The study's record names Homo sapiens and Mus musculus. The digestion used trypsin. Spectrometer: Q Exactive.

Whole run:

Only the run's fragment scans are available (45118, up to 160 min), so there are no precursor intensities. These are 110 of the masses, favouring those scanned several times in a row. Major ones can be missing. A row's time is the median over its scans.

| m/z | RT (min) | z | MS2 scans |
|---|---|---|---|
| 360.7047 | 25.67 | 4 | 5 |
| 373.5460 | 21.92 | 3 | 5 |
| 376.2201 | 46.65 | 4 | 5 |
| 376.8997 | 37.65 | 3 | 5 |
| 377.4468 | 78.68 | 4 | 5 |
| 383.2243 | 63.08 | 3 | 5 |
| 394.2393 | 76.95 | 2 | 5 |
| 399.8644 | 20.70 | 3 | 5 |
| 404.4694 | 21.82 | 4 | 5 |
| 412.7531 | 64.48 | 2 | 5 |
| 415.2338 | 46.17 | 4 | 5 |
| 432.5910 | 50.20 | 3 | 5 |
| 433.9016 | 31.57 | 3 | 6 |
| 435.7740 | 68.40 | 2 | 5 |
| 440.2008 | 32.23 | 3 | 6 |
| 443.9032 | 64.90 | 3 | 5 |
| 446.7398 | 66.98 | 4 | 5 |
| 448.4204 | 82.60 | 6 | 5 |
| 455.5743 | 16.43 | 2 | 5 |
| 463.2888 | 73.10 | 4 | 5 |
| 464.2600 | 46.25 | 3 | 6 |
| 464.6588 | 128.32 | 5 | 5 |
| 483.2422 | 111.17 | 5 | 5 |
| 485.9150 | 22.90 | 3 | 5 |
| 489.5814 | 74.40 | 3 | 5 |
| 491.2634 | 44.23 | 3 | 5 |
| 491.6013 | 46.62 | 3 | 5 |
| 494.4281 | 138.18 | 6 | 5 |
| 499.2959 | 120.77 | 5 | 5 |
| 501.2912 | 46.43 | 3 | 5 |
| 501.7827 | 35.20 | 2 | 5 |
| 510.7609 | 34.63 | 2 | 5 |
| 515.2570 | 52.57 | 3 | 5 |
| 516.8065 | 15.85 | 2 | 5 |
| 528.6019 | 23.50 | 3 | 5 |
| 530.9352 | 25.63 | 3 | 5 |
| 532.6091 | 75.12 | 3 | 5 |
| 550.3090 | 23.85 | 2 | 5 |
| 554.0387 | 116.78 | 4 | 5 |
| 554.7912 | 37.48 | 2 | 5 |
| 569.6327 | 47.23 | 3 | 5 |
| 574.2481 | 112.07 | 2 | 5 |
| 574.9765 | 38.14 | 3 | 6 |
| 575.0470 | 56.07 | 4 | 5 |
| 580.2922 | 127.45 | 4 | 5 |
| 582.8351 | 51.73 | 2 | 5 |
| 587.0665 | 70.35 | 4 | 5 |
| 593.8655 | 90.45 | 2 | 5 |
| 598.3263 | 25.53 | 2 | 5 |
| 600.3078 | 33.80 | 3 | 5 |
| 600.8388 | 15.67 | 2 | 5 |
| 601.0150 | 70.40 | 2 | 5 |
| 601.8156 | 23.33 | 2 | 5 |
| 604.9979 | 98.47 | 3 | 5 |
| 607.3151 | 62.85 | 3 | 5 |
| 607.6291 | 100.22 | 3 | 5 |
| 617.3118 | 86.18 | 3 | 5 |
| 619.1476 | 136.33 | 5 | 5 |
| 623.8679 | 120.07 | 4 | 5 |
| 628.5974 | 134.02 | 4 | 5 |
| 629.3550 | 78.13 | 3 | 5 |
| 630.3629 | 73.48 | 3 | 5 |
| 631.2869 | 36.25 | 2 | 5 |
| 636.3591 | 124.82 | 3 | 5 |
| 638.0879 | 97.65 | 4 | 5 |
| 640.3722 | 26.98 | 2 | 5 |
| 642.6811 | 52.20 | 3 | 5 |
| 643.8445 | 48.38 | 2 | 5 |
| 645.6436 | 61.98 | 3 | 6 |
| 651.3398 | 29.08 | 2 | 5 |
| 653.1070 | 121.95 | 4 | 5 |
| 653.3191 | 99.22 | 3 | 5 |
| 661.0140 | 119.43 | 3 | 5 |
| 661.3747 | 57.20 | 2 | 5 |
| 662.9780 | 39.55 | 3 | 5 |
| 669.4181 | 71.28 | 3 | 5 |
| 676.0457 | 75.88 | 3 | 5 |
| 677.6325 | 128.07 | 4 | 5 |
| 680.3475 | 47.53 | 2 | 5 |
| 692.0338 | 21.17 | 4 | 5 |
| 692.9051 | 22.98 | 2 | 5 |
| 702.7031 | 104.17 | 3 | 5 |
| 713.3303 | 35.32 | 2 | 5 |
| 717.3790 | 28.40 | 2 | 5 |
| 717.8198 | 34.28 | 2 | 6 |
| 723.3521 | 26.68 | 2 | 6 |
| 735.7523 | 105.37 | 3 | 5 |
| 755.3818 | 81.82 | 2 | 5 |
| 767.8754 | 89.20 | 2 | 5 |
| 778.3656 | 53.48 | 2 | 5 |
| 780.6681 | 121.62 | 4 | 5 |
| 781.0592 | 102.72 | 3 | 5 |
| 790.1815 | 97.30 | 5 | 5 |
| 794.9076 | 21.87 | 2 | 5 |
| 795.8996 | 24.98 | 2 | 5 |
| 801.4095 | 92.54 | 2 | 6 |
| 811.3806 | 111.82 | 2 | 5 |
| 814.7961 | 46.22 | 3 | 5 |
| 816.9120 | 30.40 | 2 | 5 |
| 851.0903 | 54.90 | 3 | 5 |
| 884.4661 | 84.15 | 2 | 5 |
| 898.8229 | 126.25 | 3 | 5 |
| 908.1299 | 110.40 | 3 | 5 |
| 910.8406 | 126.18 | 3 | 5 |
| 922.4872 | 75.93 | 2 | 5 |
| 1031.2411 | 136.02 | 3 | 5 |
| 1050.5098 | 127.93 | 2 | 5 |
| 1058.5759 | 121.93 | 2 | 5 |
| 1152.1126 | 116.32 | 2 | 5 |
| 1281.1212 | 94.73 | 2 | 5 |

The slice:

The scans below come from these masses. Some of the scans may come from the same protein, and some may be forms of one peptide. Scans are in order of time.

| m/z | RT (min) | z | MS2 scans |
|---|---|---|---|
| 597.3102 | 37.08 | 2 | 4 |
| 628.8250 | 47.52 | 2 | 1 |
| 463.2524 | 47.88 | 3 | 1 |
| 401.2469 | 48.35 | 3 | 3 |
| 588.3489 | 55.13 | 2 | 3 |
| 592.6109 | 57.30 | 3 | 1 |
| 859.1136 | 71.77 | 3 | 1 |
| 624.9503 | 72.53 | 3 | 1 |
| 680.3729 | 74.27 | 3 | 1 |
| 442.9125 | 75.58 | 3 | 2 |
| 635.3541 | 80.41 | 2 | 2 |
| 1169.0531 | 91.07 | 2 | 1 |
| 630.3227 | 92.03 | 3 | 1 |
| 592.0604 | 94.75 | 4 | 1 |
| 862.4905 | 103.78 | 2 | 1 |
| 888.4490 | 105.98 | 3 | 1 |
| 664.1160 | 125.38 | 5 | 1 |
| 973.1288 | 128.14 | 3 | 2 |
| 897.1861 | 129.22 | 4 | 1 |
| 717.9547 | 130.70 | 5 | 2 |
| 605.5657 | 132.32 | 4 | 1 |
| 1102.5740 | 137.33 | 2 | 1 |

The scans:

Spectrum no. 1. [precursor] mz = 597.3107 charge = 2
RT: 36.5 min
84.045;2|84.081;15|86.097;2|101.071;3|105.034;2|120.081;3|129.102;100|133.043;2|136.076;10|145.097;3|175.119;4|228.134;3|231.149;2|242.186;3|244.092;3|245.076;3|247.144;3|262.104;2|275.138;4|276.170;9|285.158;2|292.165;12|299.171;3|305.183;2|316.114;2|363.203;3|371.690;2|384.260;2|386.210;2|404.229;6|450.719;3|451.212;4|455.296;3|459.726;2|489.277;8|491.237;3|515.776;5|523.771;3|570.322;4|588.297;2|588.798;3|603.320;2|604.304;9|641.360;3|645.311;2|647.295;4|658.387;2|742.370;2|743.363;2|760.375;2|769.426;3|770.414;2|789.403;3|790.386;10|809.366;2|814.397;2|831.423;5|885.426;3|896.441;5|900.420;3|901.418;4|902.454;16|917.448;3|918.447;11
Candidate: YKAALKADAQD (confidence 99%)
Protein: Small ribosomal subunit protein mS25 (MRPS25, P82663)
Explained peaks: 262.104 (y(2)) | 647.295 (y(6)) | 760.375 (y(7)) | 831.423 (y(8)) | 902.454 (y(9)) | 515.776 (y(10)++) | 292.165 (b(2)) | 363.203 (b(3)) | 244.092 (y(2)-H2O) | 245.076 (y(2)-NH3) | 316.114 (y(3)-NH3) | 742.370 (y(7)-H2O) | 743.363 (y(7)-NH3) | 371.690 (y(7)-H2O++) | 814.397 (y(8)-NH3) | 885.426 (y(9)-NH3) | 275.138 (b(2)-NH3) | 658.387 (b(6)-NH3) | 588.297 (precursor-H2O++) | 588.798 (precursor-NH3++) | 384.260 (int KAAL) | 84.045 (Imm-Q-NH3) | 84.081 (Imm-K-NH3) | 86.097 (Imm-L/I) | 101.071 (Imm-Q) | 136.076 (Imm-Y)

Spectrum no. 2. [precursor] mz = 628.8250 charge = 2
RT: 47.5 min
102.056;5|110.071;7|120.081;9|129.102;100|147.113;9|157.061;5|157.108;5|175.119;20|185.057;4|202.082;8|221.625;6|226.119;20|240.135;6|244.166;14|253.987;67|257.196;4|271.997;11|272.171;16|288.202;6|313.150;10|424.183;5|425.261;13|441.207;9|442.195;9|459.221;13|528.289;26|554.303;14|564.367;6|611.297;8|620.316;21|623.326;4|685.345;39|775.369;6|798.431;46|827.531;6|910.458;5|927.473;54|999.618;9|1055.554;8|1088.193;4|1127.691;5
Candidate: SNKEIMEHIR (confidence 99%)
Protein: Small ribosomal subunit protein mS25 (MRPS25, P82663)
Explained peaks: 175.119 (y(1)) | 288.202 (y(2)) | 425.261 (y(3)) | 554.303 (y(4)) | 685.345 (y(5)) | 798.431 (y(6)) | 927.473 (y(7)) | 1055.554 (y(8)) | 528.289 (y(8)++) | 202.082 (b(2)) | 459.221 (b(4)) | 157.108 (y(1)-H2O) | 910.458 (y(7)-NH3) | 185.057 (b(2)-NH3) | 313.150 (b(3)-NH3) | 441.207 (b(4)-H2O) | 442.195 (b(4)-NH3) | 620.316 (precursor-NH3++) | 102.056 (Imm-E) | 110.071 (Imm-H)

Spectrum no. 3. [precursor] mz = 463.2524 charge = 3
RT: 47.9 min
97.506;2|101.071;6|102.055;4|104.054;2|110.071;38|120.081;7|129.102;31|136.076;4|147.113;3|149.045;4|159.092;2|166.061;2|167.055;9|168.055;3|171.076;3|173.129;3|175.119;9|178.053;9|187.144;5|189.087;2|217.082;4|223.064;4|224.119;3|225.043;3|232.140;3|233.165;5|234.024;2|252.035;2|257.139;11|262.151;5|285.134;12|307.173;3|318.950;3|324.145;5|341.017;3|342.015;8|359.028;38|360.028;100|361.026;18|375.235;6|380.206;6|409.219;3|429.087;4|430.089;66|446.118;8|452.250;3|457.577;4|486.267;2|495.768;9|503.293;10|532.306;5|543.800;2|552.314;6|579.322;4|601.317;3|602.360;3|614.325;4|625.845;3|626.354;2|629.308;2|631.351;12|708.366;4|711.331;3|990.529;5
Candidate: HFLSGSKQQLSR (confidence 99%)
Protein: DNA polymerase subunit gamma-2 (POLG2, Q9UHN1)
Explained peaks: 175.119 (y(1)) | 262.151 (y(2)) | 375.235 (y(3)) | 503.293 (y(4)) | 631.351 (y(5)) | 452.250 (y(8)++) | 990.529 (y(9)) | 495.768 (y(9)++) | 552.314 (y(10)++) | 625.845 (y(11)++) | 285.134 (b(2)) | 629.308 (b(6)) | 486.267 (y(4)-NH3) | 614.325 (y(5)-NH3) | 307.173 (y(5)-H2O++) | 543.800 (y(10)-NH3++) | 380.206 (b(3)-H2O) | 257.139 (a(2)) | 457.577 (precursor-NH3+++) | 101.071 (Imm-Q) | 110.071 (Imm-H) | 120.081 (Imm-F)

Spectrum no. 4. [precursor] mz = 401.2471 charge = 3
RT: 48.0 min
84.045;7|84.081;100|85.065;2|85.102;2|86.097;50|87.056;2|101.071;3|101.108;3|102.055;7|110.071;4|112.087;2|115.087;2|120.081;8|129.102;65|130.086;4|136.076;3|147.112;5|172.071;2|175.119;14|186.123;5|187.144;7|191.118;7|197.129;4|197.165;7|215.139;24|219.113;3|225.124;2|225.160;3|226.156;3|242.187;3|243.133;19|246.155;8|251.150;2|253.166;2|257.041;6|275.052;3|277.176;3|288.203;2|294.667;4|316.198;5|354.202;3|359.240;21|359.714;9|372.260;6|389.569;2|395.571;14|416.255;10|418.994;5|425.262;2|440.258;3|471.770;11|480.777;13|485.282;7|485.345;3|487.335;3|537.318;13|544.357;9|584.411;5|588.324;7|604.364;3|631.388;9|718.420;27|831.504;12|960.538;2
Candidate: KLEISSGKLAR (confidence 99%)
Protein: Polyribonucleotide nucleotidyltransferase 1, mitochondrial (PNPT1, Q8TCS8)
Explained peaks: 175.119 (y(1)) | 246.155 (y(2)) | 359.240 (y(3)) | 487.335 (y(4)) | 544.357 (y(5)) | 631.388 (y(6)) | 316.198 (y(6)++) | 718.420 (y(7)) | 359.714 (y(7)++) | 831.504 (y(8)) | 416.255 (y(8)++) | 960.538 (y(9)) | 480.777 (y(9)++) | 537.318 (y(10)++) | 242.187 (b(2)) | 471.770 (y(9)-H2O++) | 225.160 (b(2)-NH3) | 354.202 (b(3)-NH3) | 101.108 (a(1)) | 395.571 (precursor-NH3+++) | 186.123 (int GK) | 215.139 (int LE-CO) | 225.124 (int LE-H2O) | 243.133 (int LE) | 84.045 (Imm-E-H2O) | 84.081 (Imm-K-NH3) | 86.097 (Imm-L/I) | 102.055 (Imm-E) | 112.087 (Imm-R-NH3)

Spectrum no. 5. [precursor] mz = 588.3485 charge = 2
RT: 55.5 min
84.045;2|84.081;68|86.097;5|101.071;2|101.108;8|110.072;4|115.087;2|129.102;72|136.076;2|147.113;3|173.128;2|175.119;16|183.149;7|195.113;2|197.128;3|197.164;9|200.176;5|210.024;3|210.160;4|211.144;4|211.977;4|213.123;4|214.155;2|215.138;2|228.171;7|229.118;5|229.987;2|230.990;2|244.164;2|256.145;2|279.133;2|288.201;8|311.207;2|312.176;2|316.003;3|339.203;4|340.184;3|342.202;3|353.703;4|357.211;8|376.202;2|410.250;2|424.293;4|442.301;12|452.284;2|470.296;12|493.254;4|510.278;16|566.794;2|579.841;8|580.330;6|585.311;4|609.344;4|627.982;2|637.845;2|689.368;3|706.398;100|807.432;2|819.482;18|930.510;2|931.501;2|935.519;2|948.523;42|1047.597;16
Candidate: KVELPVPTHR (confidence 99%)
Protein: Large ribosomal subunit protein uL4m (MRPL4, Q9BYD3)
Explained peaks: 175.119 (y(1)) | 312.176 (y(2)) | 510.278 (y(4)) | 609.344 (y(5)) | 706.398 (y(6)) | 353.703 (y(6)++) | 819.482 (y(7)) | 410.250 (y(7)++) | 948.523 (y(8)) | 1047.597 (y(9)) | 228.171 (b(2)) | 357.211 (b(3)) | 470.296 (b(4)) | 493.254 (y(4)-NH3) | 689.368 (y(6)-NH3) | 930.510 (y(8)-H2O) | 931.501 (y(8)-NH3) | 210.160 (b(2)-H2O) | 211.144 (b(2)-NH3) | 339.203 (b(3)-H2O) | 340.184 (b(3)-NH3) | 452.284 (b(4)-H2O) | 101.108 (a(1)) | 200.176 (a(2)) | 442.301 (a(4)) | 197.128 (int PV) | 229.118 (int VE) | 342.202 (int VEL) | 84.045 (Imm-E-H2O) | 84.081 (Imm-K-NH3) | 86.097 (Imm-L/I) | 110.072 (Imm-H)

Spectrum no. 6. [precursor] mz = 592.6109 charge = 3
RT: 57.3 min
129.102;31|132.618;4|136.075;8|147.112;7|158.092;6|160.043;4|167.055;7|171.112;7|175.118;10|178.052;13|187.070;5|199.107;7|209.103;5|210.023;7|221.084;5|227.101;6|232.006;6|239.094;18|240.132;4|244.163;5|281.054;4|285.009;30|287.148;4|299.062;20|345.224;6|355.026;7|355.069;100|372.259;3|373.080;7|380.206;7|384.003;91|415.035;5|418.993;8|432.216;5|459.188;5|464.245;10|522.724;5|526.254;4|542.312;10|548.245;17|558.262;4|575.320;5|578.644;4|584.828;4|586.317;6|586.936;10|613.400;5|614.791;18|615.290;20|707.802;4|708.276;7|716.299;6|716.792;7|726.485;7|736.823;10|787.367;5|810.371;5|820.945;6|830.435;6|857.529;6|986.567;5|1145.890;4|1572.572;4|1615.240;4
Candidate: FREDC[Carbamidomethyl]PPDREELGR (confidence 90%)
Protein: FAD-linked sulfhydryl oxidase ALR (GFER, P55789)
Explained peaks: 175.118 (y(1)) | 345.224 (y(3)) | 380.206 (y(6)++) | 614.791 (y(10)++) | 736.823 (y(12)++) | 548.245 (b(4)) | 708.276 (b(5)) | 716.299 (b(11)++) | 158.092 (y(1)-NH3) | 287.148 (b(2)-NH3) | 586.936 (precursor-NH3+++) | 615.290 (y(10)++ iso1)

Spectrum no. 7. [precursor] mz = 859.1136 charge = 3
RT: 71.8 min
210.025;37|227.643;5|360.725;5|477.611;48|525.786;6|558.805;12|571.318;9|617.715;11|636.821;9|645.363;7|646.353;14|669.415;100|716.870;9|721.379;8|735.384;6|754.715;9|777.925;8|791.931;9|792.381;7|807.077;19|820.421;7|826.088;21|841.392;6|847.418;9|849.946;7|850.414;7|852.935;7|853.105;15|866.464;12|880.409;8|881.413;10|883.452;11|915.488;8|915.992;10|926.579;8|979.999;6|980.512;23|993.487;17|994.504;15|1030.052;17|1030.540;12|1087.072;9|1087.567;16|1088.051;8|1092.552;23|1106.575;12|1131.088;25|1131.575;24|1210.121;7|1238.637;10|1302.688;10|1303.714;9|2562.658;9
Candidate: VVADRVQDKTC[Carbamidomethyl]PVIISSTAHYSK with an M+1 precursor (confidence 60%)
Protein: Threonine synthase-like 1 (THNSL1, Q8IYQ7), if the peptide is right
Explained peaks: 880.409 (y(8)) | 993.487 (y(9)) | 1106.575 (y(10)) | 1302.688 (y(12)) | 883.452 (b(8)) | 636.821 (b(11)++) | 853.105 (precursor-NH3+++) | 881.413 (y(8) iso1)

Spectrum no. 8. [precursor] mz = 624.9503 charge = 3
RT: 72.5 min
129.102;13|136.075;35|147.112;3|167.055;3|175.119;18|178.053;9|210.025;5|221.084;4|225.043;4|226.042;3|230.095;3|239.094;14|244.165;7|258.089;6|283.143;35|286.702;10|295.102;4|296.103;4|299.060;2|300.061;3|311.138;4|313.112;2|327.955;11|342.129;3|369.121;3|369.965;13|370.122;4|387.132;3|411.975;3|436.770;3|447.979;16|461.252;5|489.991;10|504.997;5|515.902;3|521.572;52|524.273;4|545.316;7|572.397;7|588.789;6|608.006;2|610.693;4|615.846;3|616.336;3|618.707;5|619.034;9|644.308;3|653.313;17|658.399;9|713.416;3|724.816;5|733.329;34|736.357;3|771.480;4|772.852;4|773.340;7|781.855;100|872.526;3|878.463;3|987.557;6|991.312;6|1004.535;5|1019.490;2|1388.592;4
Candidate: FYPC[Carbamidomethyl]EEC[Carbamidomethyl]AEDLRKR (confidence 98%)
Protein: FAD-linked sulfhydryl oxidase ALR (GFER, P55789)
Explained peaks: 175.119 (y(1)) | 572.397 (y(4)) | 286.702 (y(4)++) | 524.273 (y(8)++) | 588.789 (y(9)++) | 653.313 (y(10)++) | 733.329 (y(11)++) | 781.855 (y(12)++) | 521.572 (y(12)+++) | 311.138 (b(2)) | 644.308 (y(10)-H2O++) | 724.816 (y(11)-NH3++) | 772.852 (y(12)-H2O++) | 773.340 (y(12)-NH3++) | 283.143 (a(2)) | 230.095 (int PC[Carbamidomethyl]-CO) | 258.089 (int PC[Carbamidomethyl]) | 369.121 (int PC[Carbamidomethyl]E-H2O) | 387.132 (int PC[Carbamidomethyl]E) | 136.075 (Imm-Y)

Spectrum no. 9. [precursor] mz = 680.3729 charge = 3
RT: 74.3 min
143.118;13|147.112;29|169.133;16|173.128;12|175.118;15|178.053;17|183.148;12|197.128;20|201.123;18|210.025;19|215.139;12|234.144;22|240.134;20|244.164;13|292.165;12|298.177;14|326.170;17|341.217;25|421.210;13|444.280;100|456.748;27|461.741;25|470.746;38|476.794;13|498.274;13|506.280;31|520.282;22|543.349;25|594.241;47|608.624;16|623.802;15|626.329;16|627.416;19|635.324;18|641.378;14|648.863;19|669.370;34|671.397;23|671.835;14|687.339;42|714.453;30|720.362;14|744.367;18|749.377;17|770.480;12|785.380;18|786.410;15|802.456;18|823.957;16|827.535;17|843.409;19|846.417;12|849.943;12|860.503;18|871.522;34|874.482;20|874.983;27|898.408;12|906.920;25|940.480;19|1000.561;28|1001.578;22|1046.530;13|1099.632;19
Candidate: ASRKEN[Deamidated]GPVVETVQVPLSK (confidence 95%)
Protein: Polyribonucleotide nucleotidyltransferase 1, mitochondrial (PNPT1, Q8TCS8)
Explained peaks: 147.112 (y(1)) | 234.144 (y(2)) | 444.280 (y(4)) | 543.349 (y(5)) | 770.480 (y(7)) | 871.522 (y(8)) | 1000.561 (y(9)) | 1099.632 (y(10)) | 687.339 (b(6)) | 744.367 (b(7)) | 421.210 (b(8)++) | 940.480 (b(9)) | 470.746 (b(9)++) | 520.282 (b(10)++) | 635.324 (b(12)++) | 461.741 (b(9)-H2O++) | 298.177 (int PLS)

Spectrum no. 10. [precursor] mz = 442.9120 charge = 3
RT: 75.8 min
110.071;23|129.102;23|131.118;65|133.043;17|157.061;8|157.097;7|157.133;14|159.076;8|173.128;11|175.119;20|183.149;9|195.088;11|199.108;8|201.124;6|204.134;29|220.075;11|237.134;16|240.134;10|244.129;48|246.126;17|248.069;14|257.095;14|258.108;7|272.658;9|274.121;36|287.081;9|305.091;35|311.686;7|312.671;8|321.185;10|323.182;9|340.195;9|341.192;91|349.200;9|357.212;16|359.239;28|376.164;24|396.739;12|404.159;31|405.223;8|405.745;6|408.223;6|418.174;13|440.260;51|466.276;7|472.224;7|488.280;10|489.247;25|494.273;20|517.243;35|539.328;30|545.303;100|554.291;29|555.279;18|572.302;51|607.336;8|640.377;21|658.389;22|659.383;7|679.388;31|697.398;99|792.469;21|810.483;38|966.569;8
Candidate: LC[Carbamidomethyl]SGVLGTVVHGK (confidence 99%)
Protein: Mitochondrial carrier homolog 2 (MTCH2, Q9Y6C9)
Explained peaks: 204.134 (y(2)) | 341.192 (y(3)) | 440.260 (y(4)) | 539.328 (y(5)) | 640.377 (y(6)) | 697.398 (y(7)) | 349.200 (y(7)++) | 810.483 (y(8)) | 405.745 (y(8)++) | 966.569 (y(10)) | 274.121 (b(2)) | 418.174 (b(4)) | 517.243 (b(5)) | 129.102 (y(1)-H2O) | 323.182 (y(3)-H2O) | 311.686 (y(6)-H2O++) | 679.388 (y(7)-H2O) | 340.195 (y(7)-H2O++) | 792.469 (y(8)-H2O) | 396.739 (y(8)-H2O++) | 246.126 (a(2)) | 489.247 (a(5)) | 157.097 (int GV) | 159.076 (int GT) | 173.128 (int TV-CO) | 195.088 (int HG) | 201.124 (int TV) | 220.075 (int C[Carbamidomethyl]S-CO) | 237.134 (int VH) | 244.129 (int SGV) | 248.069 (int C[Carbamidomethyl]S) | 287.081 (int C[Carbamidomethyl]SG-H2O) | 305.091 (int C[Carbamidomethyl]SG) | 357.212 (int SGVL) | 404.159 (int C[Carbamidomethyl]SGV) | 110.071 (Imm-H) | 133.043 (Imm-C(cam))
Likely co-fragmented peptide: KLENSPLGEALR/3 at m/z 442.92, with 175.119 (y(1)) | 359.239 (y(3)) | 488.280 (y(4)) | 545.303 (y(5)) | 572.302 (b(5)) | 658.389 (y(6))

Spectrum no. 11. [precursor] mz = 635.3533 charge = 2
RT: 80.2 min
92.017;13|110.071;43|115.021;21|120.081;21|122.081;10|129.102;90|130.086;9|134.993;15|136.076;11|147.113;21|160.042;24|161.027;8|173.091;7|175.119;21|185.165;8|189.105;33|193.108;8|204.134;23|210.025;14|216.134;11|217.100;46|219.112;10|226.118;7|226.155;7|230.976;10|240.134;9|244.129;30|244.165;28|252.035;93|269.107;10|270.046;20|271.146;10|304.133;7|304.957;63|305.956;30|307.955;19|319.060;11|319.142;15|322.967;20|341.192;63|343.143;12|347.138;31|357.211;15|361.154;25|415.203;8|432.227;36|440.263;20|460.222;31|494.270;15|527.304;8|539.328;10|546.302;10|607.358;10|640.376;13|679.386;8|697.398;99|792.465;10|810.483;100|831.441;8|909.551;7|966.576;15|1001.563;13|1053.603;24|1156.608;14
Against scan 10, this peptide measures about 57.02 Da lighter. Recurring here: that scan's y(2), y(3), y(4), y(5), y(6), y(7), y(8) and y(10). Shifted by that mass: scan 10's b(2) to 217.100, b(4) to 361.154, b(5) to 460.222.
Candidate: LCSGVLGTVVHGK (confidence 99%)
Protein: Mitochondrial carrier homolog 2 (MTCH2, Q9Y6C9)
Explained peaks: 147.113 (y(1)) | 204.134 (y(2)) | 341.192 (y(3)) | 440.263 (y(4)) | 539.328 (y(5)) | 640.376 (y(6)) | 697.398 (y(7)) | 810.483 (y(8)) | 909.551 (y(9)) | 966.576 (y(10)) | 1053.603 (y(11)) | 527.304 (y(11)++) | 1156.608 (y(12)) | 217.100 (b(2)) | 304.133 (b(3)) | 361.154 (b(4)) | 460.222 (b(5)) | 129.102 (y(1)-H2O) | 130.086 (y(1)-NH3) | 679.386 (y(7)-H2O) | 792.465 (y(8)-H2O) | 343.143 (b(4)-H2O) | 189.105 (a(2)) | 432.227 (a(5)) | 226.118 (int SGV-H2O) | 244.129 (int SGV) | 347.138 (int CSGV) | 357.211 (int SGVL) | 110.071 (Imm-H)

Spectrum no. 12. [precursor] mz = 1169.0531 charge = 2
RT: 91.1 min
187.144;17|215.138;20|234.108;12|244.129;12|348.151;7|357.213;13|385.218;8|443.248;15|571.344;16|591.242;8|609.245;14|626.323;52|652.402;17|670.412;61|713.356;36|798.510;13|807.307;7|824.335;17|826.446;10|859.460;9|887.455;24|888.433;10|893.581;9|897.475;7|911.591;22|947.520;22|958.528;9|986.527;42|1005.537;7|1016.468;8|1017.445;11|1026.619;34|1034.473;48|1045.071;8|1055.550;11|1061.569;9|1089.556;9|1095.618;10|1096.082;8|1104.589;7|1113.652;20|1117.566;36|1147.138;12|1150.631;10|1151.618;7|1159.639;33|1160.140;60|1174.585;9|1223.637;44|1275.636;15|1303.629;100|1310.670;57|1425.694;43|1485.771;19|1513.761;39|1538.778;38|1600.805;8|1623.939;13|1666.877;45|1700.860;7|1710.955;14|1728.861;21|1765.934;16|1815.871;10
Candidate: TLNDRSSIVMGEPISQSSSNSQ (confidence 99%)
Protein: Polyribonucleotide nucleotidyltransferase 1, mitochondrial (PNPT1, Q8TCS8)
Explained peaks: 234.108 (y(2)) | 348.151 (y(3)) | 609.245 (y(6)) | 824.335 (y(8)) | 1034.473 (y(10)) | 215.138 (b(2)) | 887.455 (b(8)) | 986.527 (b(9)) | 1117.566 (b(10)) | 1174.585 (b(11)) | 1303.629 (b(12)) | 1513.761 (b(14)) | 1600.805 (b(15)) | 1728.861 (b(16)) | 1815.871 (b(17)) | 591.242 (y(6)-H2O) | 807.307 (y(8)-NH3) | 1016.468 (y(10)-H2O) | 1017.445 (y(10)-NH3) | 187.144 (a(2)) | 859.460 (a(8)) | 958.528 (a(9)) | 1275.636 (a(12)) | 1485.771 (a(14)) | 1700.860 (a(16))
Likely co-fragmented peptide: TILDKVKLDSPAGTALSPSGHTK/2 at m/z 1168.64, with 385.218 (y(3)) | 443.248 (b(4)) | 571.344 (b(5)) | 626.323 (y(6)) | 670.412 (b(6)) | 713.356 (y(7)) | 798.510 (b(7)) | 826.446 (y(8)) | 897.475 (y(9)) | 911.591 (b(8)) | 1026.619 (b(9)) | 1055.550 (y(11)) | 1113.652 (b(10)) | 1223.637 (y(13)) | 1310.670 (y(14)) | 1425.694 (y(15)) | 1538.778 (y(16)) | 1623.939 (b(16)) | 1666.877 (y(17)) | 1710.955 (b(17)) | 1765.934 (y(18))

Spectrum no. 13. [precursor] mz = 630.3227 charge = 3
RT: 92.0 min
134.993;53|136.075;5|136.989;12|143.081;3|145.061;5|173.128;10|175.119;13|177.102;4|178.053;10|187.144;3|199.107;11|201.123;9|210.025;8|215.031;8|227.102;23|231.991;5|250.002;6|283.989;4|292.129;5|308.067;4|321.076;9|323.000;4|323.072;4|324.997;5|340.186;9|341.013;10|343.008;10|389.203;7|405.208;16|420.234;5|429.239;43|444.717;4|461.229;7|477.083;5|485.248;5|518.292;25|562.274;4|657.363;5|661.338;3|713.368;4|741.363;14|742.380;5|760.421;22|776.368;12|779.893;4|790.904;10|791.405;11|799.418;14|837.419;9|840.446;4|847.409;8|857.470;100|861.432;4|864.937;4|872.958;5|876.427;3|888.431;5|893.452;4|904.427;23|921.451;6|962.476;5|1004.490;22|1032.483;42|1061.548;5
Candidate: SGFGGRVDAGQPELLTER (confidence 99%)
Protein: DNA polymerase subunit gamma-2 (POLG2, Q9UHN1)
Explained peaks: 175.119 (y(1)) | 405.208 (y(3)) | 518.292 (y(4)) | 760.421 (y(6)) | 857.470 (y(7)) | 429.239 (y(7)++) | 799.418 (y(15)++) | 872.958 (y(16)++) | 145.061 (b(2)) | 292.129 (b(3)) | 562.274 (b(6)) | 661.338 (b(7)) | 776.368 (b(8)) | 847.409 (b(9)) | 904.427 (b(10)) | 1032.483 (b(11)) | 840.446 (y(7)-NH3) | 420.234 (y(7)-H2O++) | 790.904 (y(15)-NH3++) | 876.427 (a(10)) | 1004.490 (a(11)) | 199.107 (int PE-CO) | 227.102 (int PE) | 340.186 (int PEL) | 791.405 (y(15)-NH3++ iso1)

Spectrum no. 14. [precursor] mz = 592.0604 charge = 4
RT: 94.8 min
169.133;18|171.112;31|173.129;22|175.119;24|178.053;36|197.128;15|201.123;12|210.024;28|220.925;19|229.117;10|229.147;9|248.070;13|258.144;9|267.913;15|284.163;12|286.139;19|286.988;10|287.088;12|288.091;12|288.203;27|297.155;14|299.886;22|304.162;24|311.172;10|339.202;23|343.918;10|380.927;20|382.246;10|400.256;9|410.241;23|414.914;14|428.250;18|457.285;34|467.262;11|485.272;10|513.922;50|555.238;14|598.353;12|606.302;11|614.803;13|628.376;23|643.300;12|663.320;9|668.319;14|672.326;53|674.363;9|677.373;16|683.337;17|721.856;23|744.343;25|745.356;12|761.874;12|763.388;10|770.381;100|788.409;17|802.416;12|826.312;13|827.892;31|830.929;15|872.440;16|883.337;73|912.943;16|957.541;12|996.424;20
Candidate: LGASVIGIDPVDENIKTAQC[Carbamidomethyl]HK (confidence 99%)
Protein: Ubiquinone biosynthesis O-methyltransferase, mitochondrial (COQ3, Q9NZJ6)
Explained peaks: 643.300 (y(5)) | 744.343 (y(6)) | 872.440 (y(7)) | 614.803 (y(10)++) | 672.326 (y(11)++) | 721.856 (y(12)++) | 770.381 (y(13)++) | 513.922 (y(13)+++) | 827.892 (y(14)++) | 912.943 (y(16)++) | 171.112 (b(2)) | 428.250 (b(5)) | 598.353 (b(7)) | 555.238 (y(4)-NH3) | 606.302 (y(10)-NH3++) | 663.320 (y(11)-H2O++) | 761.874 (y(13)-NH3++) | 311.172 (b(4)-H2O) | 410.241 (b(5)-H2O) | 400.256 (a(5)) | 258.144 (int ASV) | 286.139 (int GID) | 485.272 (int ENIK) | 668.319 (int PVDENI)

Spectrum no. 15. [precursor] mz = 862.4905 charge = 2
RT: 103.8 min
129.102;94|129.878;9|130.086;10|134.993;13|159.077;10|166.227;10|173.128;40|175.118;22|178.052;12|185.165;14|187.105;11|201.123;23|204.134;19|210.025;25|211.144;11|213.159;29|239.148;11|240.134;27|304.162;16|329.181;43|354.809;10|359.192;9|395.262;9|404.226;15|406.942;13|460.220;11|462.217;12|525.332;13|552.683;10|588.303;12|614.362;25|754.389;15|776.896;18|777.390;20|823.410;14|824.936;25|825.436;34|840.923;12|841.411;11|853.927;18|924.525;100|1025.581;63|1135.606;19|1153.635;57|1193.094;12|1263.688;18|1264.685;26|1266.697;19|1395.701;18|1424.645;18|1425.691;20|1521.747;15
Candidate: LVASSLQTPVNPITGAR (confidence 99%)
Protein: Protein FAM161A (FAM161A, Q3B820)
Explained peaks: 175.118 (y(1)) | 404.226 (y(4)) | 614.362 (y(6)) | 924.525 (y(9)) | 1025.581 (y(10)) | 1153.635 (y(11)) | 1266.697 (y(12)) | 213.159 (b(2)) | 1135.606 (y(11)-H2O) | 185.165 (a(2)) | 359.192 (int ASSL)
Likely co-fragmented peptide: SLQMYLERLKEEKG/2 at m/z 862.45, with 201.123 (b(2)) | 204.134 (y(2)) | 329.181 (b(3)) | 460.220 (b(4)) | 462.217 (y(4)) | 1264.685 (y(10))

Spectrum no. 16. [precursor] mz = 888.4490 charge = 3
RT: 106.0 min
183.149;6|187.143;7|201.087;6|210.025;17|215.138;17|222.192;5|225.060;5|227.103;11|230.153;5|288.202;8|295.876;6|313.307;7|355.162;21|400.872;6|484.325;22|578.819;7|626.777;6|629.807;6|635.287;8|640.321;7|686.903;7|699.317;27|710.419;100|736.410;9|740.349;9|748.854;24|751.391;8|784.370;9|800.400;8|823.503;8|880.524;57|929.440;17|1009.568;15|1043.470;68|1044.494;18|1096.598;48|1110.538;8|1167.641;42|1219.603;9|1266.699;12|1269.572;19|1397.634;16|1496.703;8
Candidate: AEEAARATENPEQVASEGLPEPVLR (confidence 99%)
Protein: Large ribosomal subunit protein uL4m (MRPL4, Q9BYD3)
Explained peaks: 288.202 (y(2)) | 484.325 (y(4)) | 710.419 (y(6)) | 823.503 (y(7)) | 880.524 (y(8)) | 1009.568 (y(9)) | 1096.598 (y(10)) | 1167.641 (y(11)) | 1266.699 (y(12)) | 201.087 (b(2)) | 800.400 (b(8)) | 929.440 (b(9)) | 1043.470 (b(10)) | 1269.572 (b(12)) | 635.287 (b(12)++) | 1397.634 (b(13)) | 699.317 (b(13)++) | 1496.703 (b(14)) | 748.854 (b(14)++) | 784.370 (b(15)++) | 626.777 (b(12)-NH3++) | 740.349 (b(14)-NH3++) | 227.103 (int PE) | 355.162 (int PEQ)

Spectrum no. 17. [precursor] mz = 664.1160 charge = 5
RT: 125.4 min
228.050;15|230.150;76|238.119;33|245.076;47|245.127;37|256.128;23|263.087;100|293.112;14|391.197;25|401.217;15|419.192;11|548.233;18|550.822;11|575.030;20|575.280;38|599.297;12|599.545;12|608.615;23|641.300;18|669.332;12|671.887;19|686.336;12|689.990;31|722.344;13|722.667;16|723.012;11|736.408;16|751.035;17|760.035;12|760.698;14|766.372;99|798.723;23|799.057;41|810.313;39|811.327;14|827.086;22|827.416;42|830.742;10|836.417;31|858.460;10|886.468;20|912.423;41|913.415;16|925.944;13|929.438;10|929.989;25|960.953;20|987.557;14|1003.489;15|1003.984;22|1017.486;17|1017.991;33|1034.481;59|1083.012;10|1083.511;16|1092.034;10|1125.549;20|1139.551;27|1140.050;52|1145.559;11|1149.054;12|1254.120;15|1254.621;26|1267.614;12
Candidate: TKPFPWGDGNHTLFHNPHVNPLPTGYEDE (confidence 90%)
Protein: Cytochrome c oxidase subunit 6A1, mitochondrial (COX6A1, P12074)
Explained peaks: 263.087 (y(2)) | 810.313 (y(7)) | 230.150 (b(2)) | 1092.034 (b(19)++) | 1149.054 (b(20)++) | 766.372 (b(20)+++) | 798.723 (b(21)+++) | 1254.120 (b(22)++) | 836.417 (b(22)+++) | 245.076 (y(2)-H2O) | 912.423 (b(8)-NH3) | 1140.050 (b(20)-H2O++) | 238.119 (int PTG-H2O) | 256.128 (int PTG) | 419.192 (int PTGY) | 548.233 (int PTGYE) | 799.057 (b(21)+++ iso1) | 1254.621 (b(22)++ iso1)

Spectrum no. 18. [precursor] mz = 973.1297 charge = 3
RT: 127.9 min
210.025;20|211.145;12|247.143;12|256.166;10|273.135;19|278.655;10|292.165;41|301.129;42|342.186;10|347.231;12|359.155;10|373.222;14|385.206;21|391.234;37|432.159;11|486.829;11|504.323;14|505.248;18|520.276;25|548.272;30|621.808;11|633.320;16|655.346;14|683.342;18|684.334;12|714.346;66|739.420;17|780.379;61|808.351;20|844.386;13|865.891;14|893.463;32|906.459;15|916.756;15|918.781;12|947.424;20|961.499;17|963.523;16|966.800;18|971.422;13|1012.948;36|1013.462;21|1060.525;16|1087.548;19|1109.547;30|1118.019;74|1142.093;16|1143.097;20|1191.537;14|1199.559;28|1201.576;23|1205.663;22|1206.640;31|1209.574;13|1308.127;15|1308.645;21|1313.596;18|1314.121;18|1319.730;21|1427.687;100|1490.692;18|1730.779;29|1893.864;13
Candidate: YKVEYPIMYSTDPENGHIFNCIQR (confidence 99%)
Protein: Glutathione S-transferase 3, mitochondrial (MGST3, O14880)
Explained peaks: 633.320 (y(5)) | 1087.548 (y(9)) | 1201.576 (y(10)) | 1427.687 (y(12)) | 714.346 (y(12)++) | 1730.779 (y(15)) | 865.891 (y(15)++) | 1893.864 (y(16)) | 947.424 (y(16)++) | 1118.019 (y(19)++) | 1199.559 (y(20)++) | 1313.596 (y(22)++) | 292.165 (b(2)) | 391.234 (b(3)) | 520.276 (b(4)) | 683.342 (b(5)) | 780.379 (b(6)) | 893.463 (b(7)) | 1490.692 (b(12)) | 1012.948 (b(17)++) | 373.222 (b(3)-H2O) | 1191.537 (b(20)-NH3++) | 655.346 (a(5)) | 211.145 (int PI) | 342.186 (int PIM) | 505.248 (int YPIM)

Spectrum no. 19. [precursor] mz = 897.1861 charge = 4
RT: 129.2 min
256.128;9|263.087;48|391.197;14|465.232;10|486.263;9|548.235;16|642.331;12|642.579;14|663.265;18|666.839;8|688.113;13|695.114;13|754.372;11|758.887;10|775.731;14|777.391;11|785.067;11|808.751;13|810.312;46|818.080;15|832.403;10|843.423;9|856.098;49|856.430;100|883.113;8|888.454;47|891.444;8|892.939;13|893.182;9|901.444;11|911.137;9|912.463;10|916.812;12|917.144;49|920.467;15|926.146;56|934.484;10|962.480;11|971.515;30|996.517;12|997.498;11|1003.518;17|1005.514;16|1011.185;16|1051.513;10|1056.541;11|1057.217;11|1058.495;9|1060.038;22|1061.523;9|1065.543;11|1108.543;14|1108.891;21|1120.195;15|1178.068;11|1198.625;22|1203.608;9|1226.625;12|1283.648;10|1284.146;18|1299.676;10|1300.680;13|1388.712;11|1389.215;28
Against scan 17, the neutral mass is about 269.17 Da heavier. Recurring here: that scan's y(2) and y(7). Shifted by that mass, divided by the ion's charge: scan 17's b(19)++ to 1226.625 (b(21)++ here), b(20)++ to 1283.648 (b(22)++ here), b(20)+++ to 856.098 (b(22)+++ here), b(21)+++ to 888.454 (b(23)+++ here), b(22)++ to 1388.712 (b(24)++ here).
Candidate: IRTKPFPWGDGNHTLFHNPHVNPLPTGYEDE (confidence 90%)
Protein: Cytochrome c oxidase subunit 6A1, mitochondrial (COX6A1, P12074)
Explained peaks: 263.087 (y(2)) | 810.312 (y(7)) | 1198.625 (b(10)) | 934.484 (b(16)++) | 1060.038 (b(18)++) | 1108.543 (b(19)++) | 785.067 (b(20)+++) | 1226.625 (b(21)++) | 818.080 (b(21)+++) | 1283.648 (b(22)++) | 856.098 (b(22)+++) | 888.454 (b(23)+++) | 1388.712 (b(24)++) | 926.146 (b(24)+++) | 1011.185 (b(27)+++) | 1065.543 (b(28)+++) | 1051.513 (b(18)-NH3++) | 892.939 (precursor-NH3++++) | 256.128 (int PTG) | 548.235 (int PTGYE) | 663.265 (int PTGYED) | 856.430 (b(22)+++ iso1) | 893.182 (precursor-NH3++++ iso1) | 1284.146 (b(22)++ iso1) | 1389.215 (b(24)++ iso1)

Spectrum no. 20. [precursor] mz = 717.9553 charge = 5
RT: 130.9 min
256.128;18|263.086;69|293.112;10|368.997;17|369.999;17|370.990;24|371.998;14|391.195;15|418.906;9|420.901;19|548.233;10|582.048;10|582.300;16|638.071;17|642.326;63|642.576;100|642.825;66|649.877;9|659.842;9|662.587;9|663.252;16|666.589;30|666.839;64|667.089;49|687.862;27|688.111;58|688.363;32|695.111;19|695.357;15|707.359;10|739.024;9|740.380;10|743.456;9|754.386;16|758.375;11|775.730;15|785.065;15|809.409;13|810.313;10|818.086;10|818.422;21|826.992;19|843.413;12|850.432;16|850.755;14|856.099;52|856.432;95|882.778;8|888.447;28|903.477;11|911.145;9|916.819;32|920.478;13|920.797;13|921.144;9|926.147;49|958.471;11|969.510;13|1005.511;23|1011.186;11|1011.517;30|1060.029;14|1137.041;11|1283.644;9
The same neutral mass as scan 19, in a different charge state, but 2 min later. The peaks in common include that scan's b(21)+++, b(22)++, b(22)+++, b(23)+++, b(24)+++, b(27)+++, y(2) and y(7).
Candidate: IRTKPFPWGDGNHTLFHNPHVNPLPTGYEDE (confidence 90%)
Protein: Cytochrome c oxidase subunit 6A1, mitochondrial (COX6A1, P12074)
Explained peaks: 263.086 (y(2)) | 810.313 (y(7)) | 743.456 (b(6)) | 1060.029 (b(18)++) | 785.065 (b(20)+++) | 818.086 (b(21)+++) | 1283.644 (b(22)++) | 856.099 (b(22)+++) | 888.447 (b(23)+++) | 926.147 (b(24)+++) | 1011.186 (b(27)+++) | 818.422 (b(21)+++ iso1) | 856.432 (b(22)+++ iso1) | 1011.517 (b(27)+++ iso1)

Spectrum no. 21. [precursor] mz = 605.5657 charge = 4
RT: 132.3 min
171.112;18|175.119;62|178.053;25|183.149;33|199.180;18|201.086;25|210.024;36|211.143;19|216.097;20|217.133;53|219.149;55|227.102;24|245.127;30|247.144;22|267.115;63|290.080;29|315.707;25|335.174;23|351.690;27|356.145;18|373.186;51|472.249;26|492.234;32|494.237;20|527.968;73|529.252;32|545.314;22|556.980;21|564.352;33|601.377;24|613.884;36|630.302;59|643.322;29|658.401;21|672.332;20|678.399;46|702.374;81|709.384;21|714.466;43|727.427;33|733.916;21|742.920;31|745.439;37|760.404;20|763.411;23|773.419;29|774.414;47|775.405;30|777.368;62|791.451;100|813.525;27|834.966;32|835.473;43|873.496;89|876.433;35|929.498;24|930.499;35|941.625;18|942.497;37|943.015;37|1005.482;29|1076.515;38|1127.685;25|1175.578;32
Candidate: VFC[Carbamidomethyl]ESGASPEEVADKVLNAIKR (confidence 99%)
Protein: Threonine synthase-like 1 (THNSL1, Q8IYQ7)
Explained peaks: 175.119 (y(1)) | 601.377 (y(5)) | 714.466 (y(6)) | 813.525 (y(7)) | 941.625 (y(8)) | 1127.685 (y(10)) | 564.352 (y(10)++) | 613.884 (y(11)++) | 678.399 (y(12)++) | 742.920 (y(13)++) | 791.451 (y(14)++) | 527.968 (y(14)+++) | 834.966 (y(15)++) | 556.980 (y(15)+++) | 247.144 (b(2)) | 733.916 (y(13)-H2O++) | 219.149 (a(2)) | 216.097 (int SGA) | 356.145 (int PEE) | 835.473 (y(15)++ iso1)

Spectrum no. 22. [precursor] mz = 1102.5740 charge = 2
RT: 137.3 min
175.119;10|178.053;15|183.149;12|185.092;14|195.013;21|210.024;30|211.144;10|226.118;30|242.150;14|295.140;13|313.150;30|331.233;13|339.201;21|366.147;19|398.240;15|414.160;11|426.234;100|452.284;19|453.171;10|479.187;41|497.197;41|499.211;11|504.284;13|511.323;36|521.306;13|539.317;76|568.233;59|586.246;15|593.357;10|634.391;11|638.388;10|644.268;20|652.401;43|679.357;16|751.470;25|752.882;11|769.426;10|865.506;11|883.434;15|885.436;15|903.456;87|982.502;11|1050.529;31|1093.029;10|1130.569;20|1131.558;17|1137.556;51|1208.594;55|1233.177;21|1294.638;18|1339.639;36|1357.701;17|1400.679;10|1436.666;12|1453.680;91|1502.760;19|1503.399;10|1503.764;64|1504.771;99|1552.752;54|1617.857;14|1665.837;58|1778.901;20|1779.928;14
Candidate: SPQLILVNMASFPECTAAAIK (confidence 99%)
Protein: Ribosome-recycling factor, mitochondrial (MRRF, Q96E11)
Explained peaks: 331.233 (y(3)) | 903.456 (y(9)) | 1050.529 (y(10)) | 1137.556 (y(11)) | 1208.594 (y(12)) | 1339.639 (y(13)) | 1453.680 (y(14)) | 1552.752 (y(15)) | 1665.837 (y(16)) | 1778.901 (y(17)) | 185.092 (b(2)) | 313.150 (b(3)) | 426.234 (b(4)) | 539.317 (b(5)) | 652.401 (b(6)) | 751.470 (b(7)) | 865.506 (b(8)) | 1436.666 (y(14)-NH3) | 295.140 (b(3)-H2O) | 521.306 (b(5)-H2O) | 634.391 (b(6)-H2O) | 398.240 (a(4)) | 511.323 (a(5)) | 226.118 (int PQ) | 242.150 (int QL) | 339.201 (int PQL) | 452.284 (int PQLI)

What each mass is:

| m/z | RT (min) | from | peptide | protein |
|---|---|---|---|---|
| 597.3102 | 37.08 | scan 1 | YKAALKADAQD | MRPS25 |
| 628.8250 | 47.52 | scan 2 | SNKEIMEHIR | MRPS25 |
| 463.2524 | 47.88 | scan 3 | HFLSGSKQQLSR | POLG2 |
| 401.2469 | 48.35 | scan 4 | KLEISSGKLAR | PNPT1 |
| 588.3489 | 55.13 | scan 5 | KVELPVPTHR | MRPL4 |
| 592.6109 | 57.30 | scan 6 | FREDC[Carbamidomethyl]PPDREELGR | GFER |
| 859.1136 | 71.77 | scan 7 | VVADRVQDKTC[Carbamidomethyl]PVIISSTAHYSK with an M+1 precursor (uncertain) | THNSL1, if the peptide is right |
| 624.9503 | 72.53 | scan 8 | FYPC[Carbamidomethyl]EEC[Carbamidomethyl]AEDLRKR | GFER |
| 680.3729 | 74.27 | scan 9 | ASRKEN[Deamidated]GPVVETVQVPLSK | PNPT1 |
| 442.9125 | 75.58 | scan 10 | LC[Carbamidomethyl]SGVLGTVVHGK | MTCH2 |
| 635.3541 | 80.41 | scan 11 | LCSGVLGTVVHGK | MTCH2 |
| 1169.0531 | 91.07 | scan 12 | TLNDRSSIVMGEPISQSSSNSQ | PNPT1 |
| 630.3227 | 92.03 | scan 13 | SGFGGRVDAGQPELLTER | POLG2 |
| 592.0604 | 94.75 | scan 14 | LGASVIGIDPVDENIKTAQC[Carbamidomethyl]HK | COQ3 |
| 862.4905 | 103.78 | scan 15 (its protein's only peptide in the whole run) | LVASSLQTPVNPITGAR | FAM161A (rests on one peptide) |
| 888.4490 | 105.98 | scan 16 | AEEAARATENPEQVASEGLPEPVLR | MRPL4 |
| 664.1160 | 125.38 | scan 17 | TKPFPWGDGNHTLFHNPHVNPLPTGYEDE | COX6A1 |
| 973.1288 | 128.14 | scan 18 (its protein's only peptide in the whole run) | YKVEYPIMYSTDPENGHIFNCIQR | MGST3 (rests on one peptide) |
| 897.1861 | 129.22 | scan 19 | IRTKPFPWGDGNHTLFHNPHVNPLPTGYEDE | COX6A1 |
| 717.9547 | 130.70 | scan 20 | IRTKPFPWGDGNHTLFHNPHVNPLPTGYEDE | COX6A1 |
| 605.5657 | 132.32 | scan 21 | VFC[Carbamidomethyl]ESGASPEEVADKVLNAIKR | THNSL1 |
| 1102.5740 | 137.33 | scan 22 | SPQLILVNMASFPECTAAAIK | MRRF |

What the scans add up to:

- Scans 1 and 2: 2 peptides of Small ribosomal subunit protein mS25 (MRPS25, P82663). These scans cover residues 94-103 and 163-173 of its 173 residues.
- Scans 3 and 13: 2 peptides of DNA polymerase subunit gamma-2 (POLG2, Q9UHN1). These scans cover residues 19-36 and 77-88 of its 485 residues.
- Scans 4, 9 and 12: 3 peptides of Polyribonucleotide nucleotidyltransferase 1, mitochondrial (PNPT1, Q8TCS8). These scans cover residues 55-65, 598-616 and 762-783 of its 783 residues.
- Scans 5 and 16: 2 peptides of Large ribosomal subunit protein uL4m (MRPL4, Q9BYD3). These scans cover residues 25-59 of its 311 residues.
- Scans 6 and 8: 2 peptides of FAD-linked sulfhydryl oxidase ALR (GFER, P55789). These scans cover residues 91-104 and 139-152 of its 205 residues.
- Scans 17, 19 and 20: 2 peptides of Cytochrome c oxidase subunit 6A1, mitochondrial (COX6A1, P12074). These scans cover residues 79-109 of its 109 residues.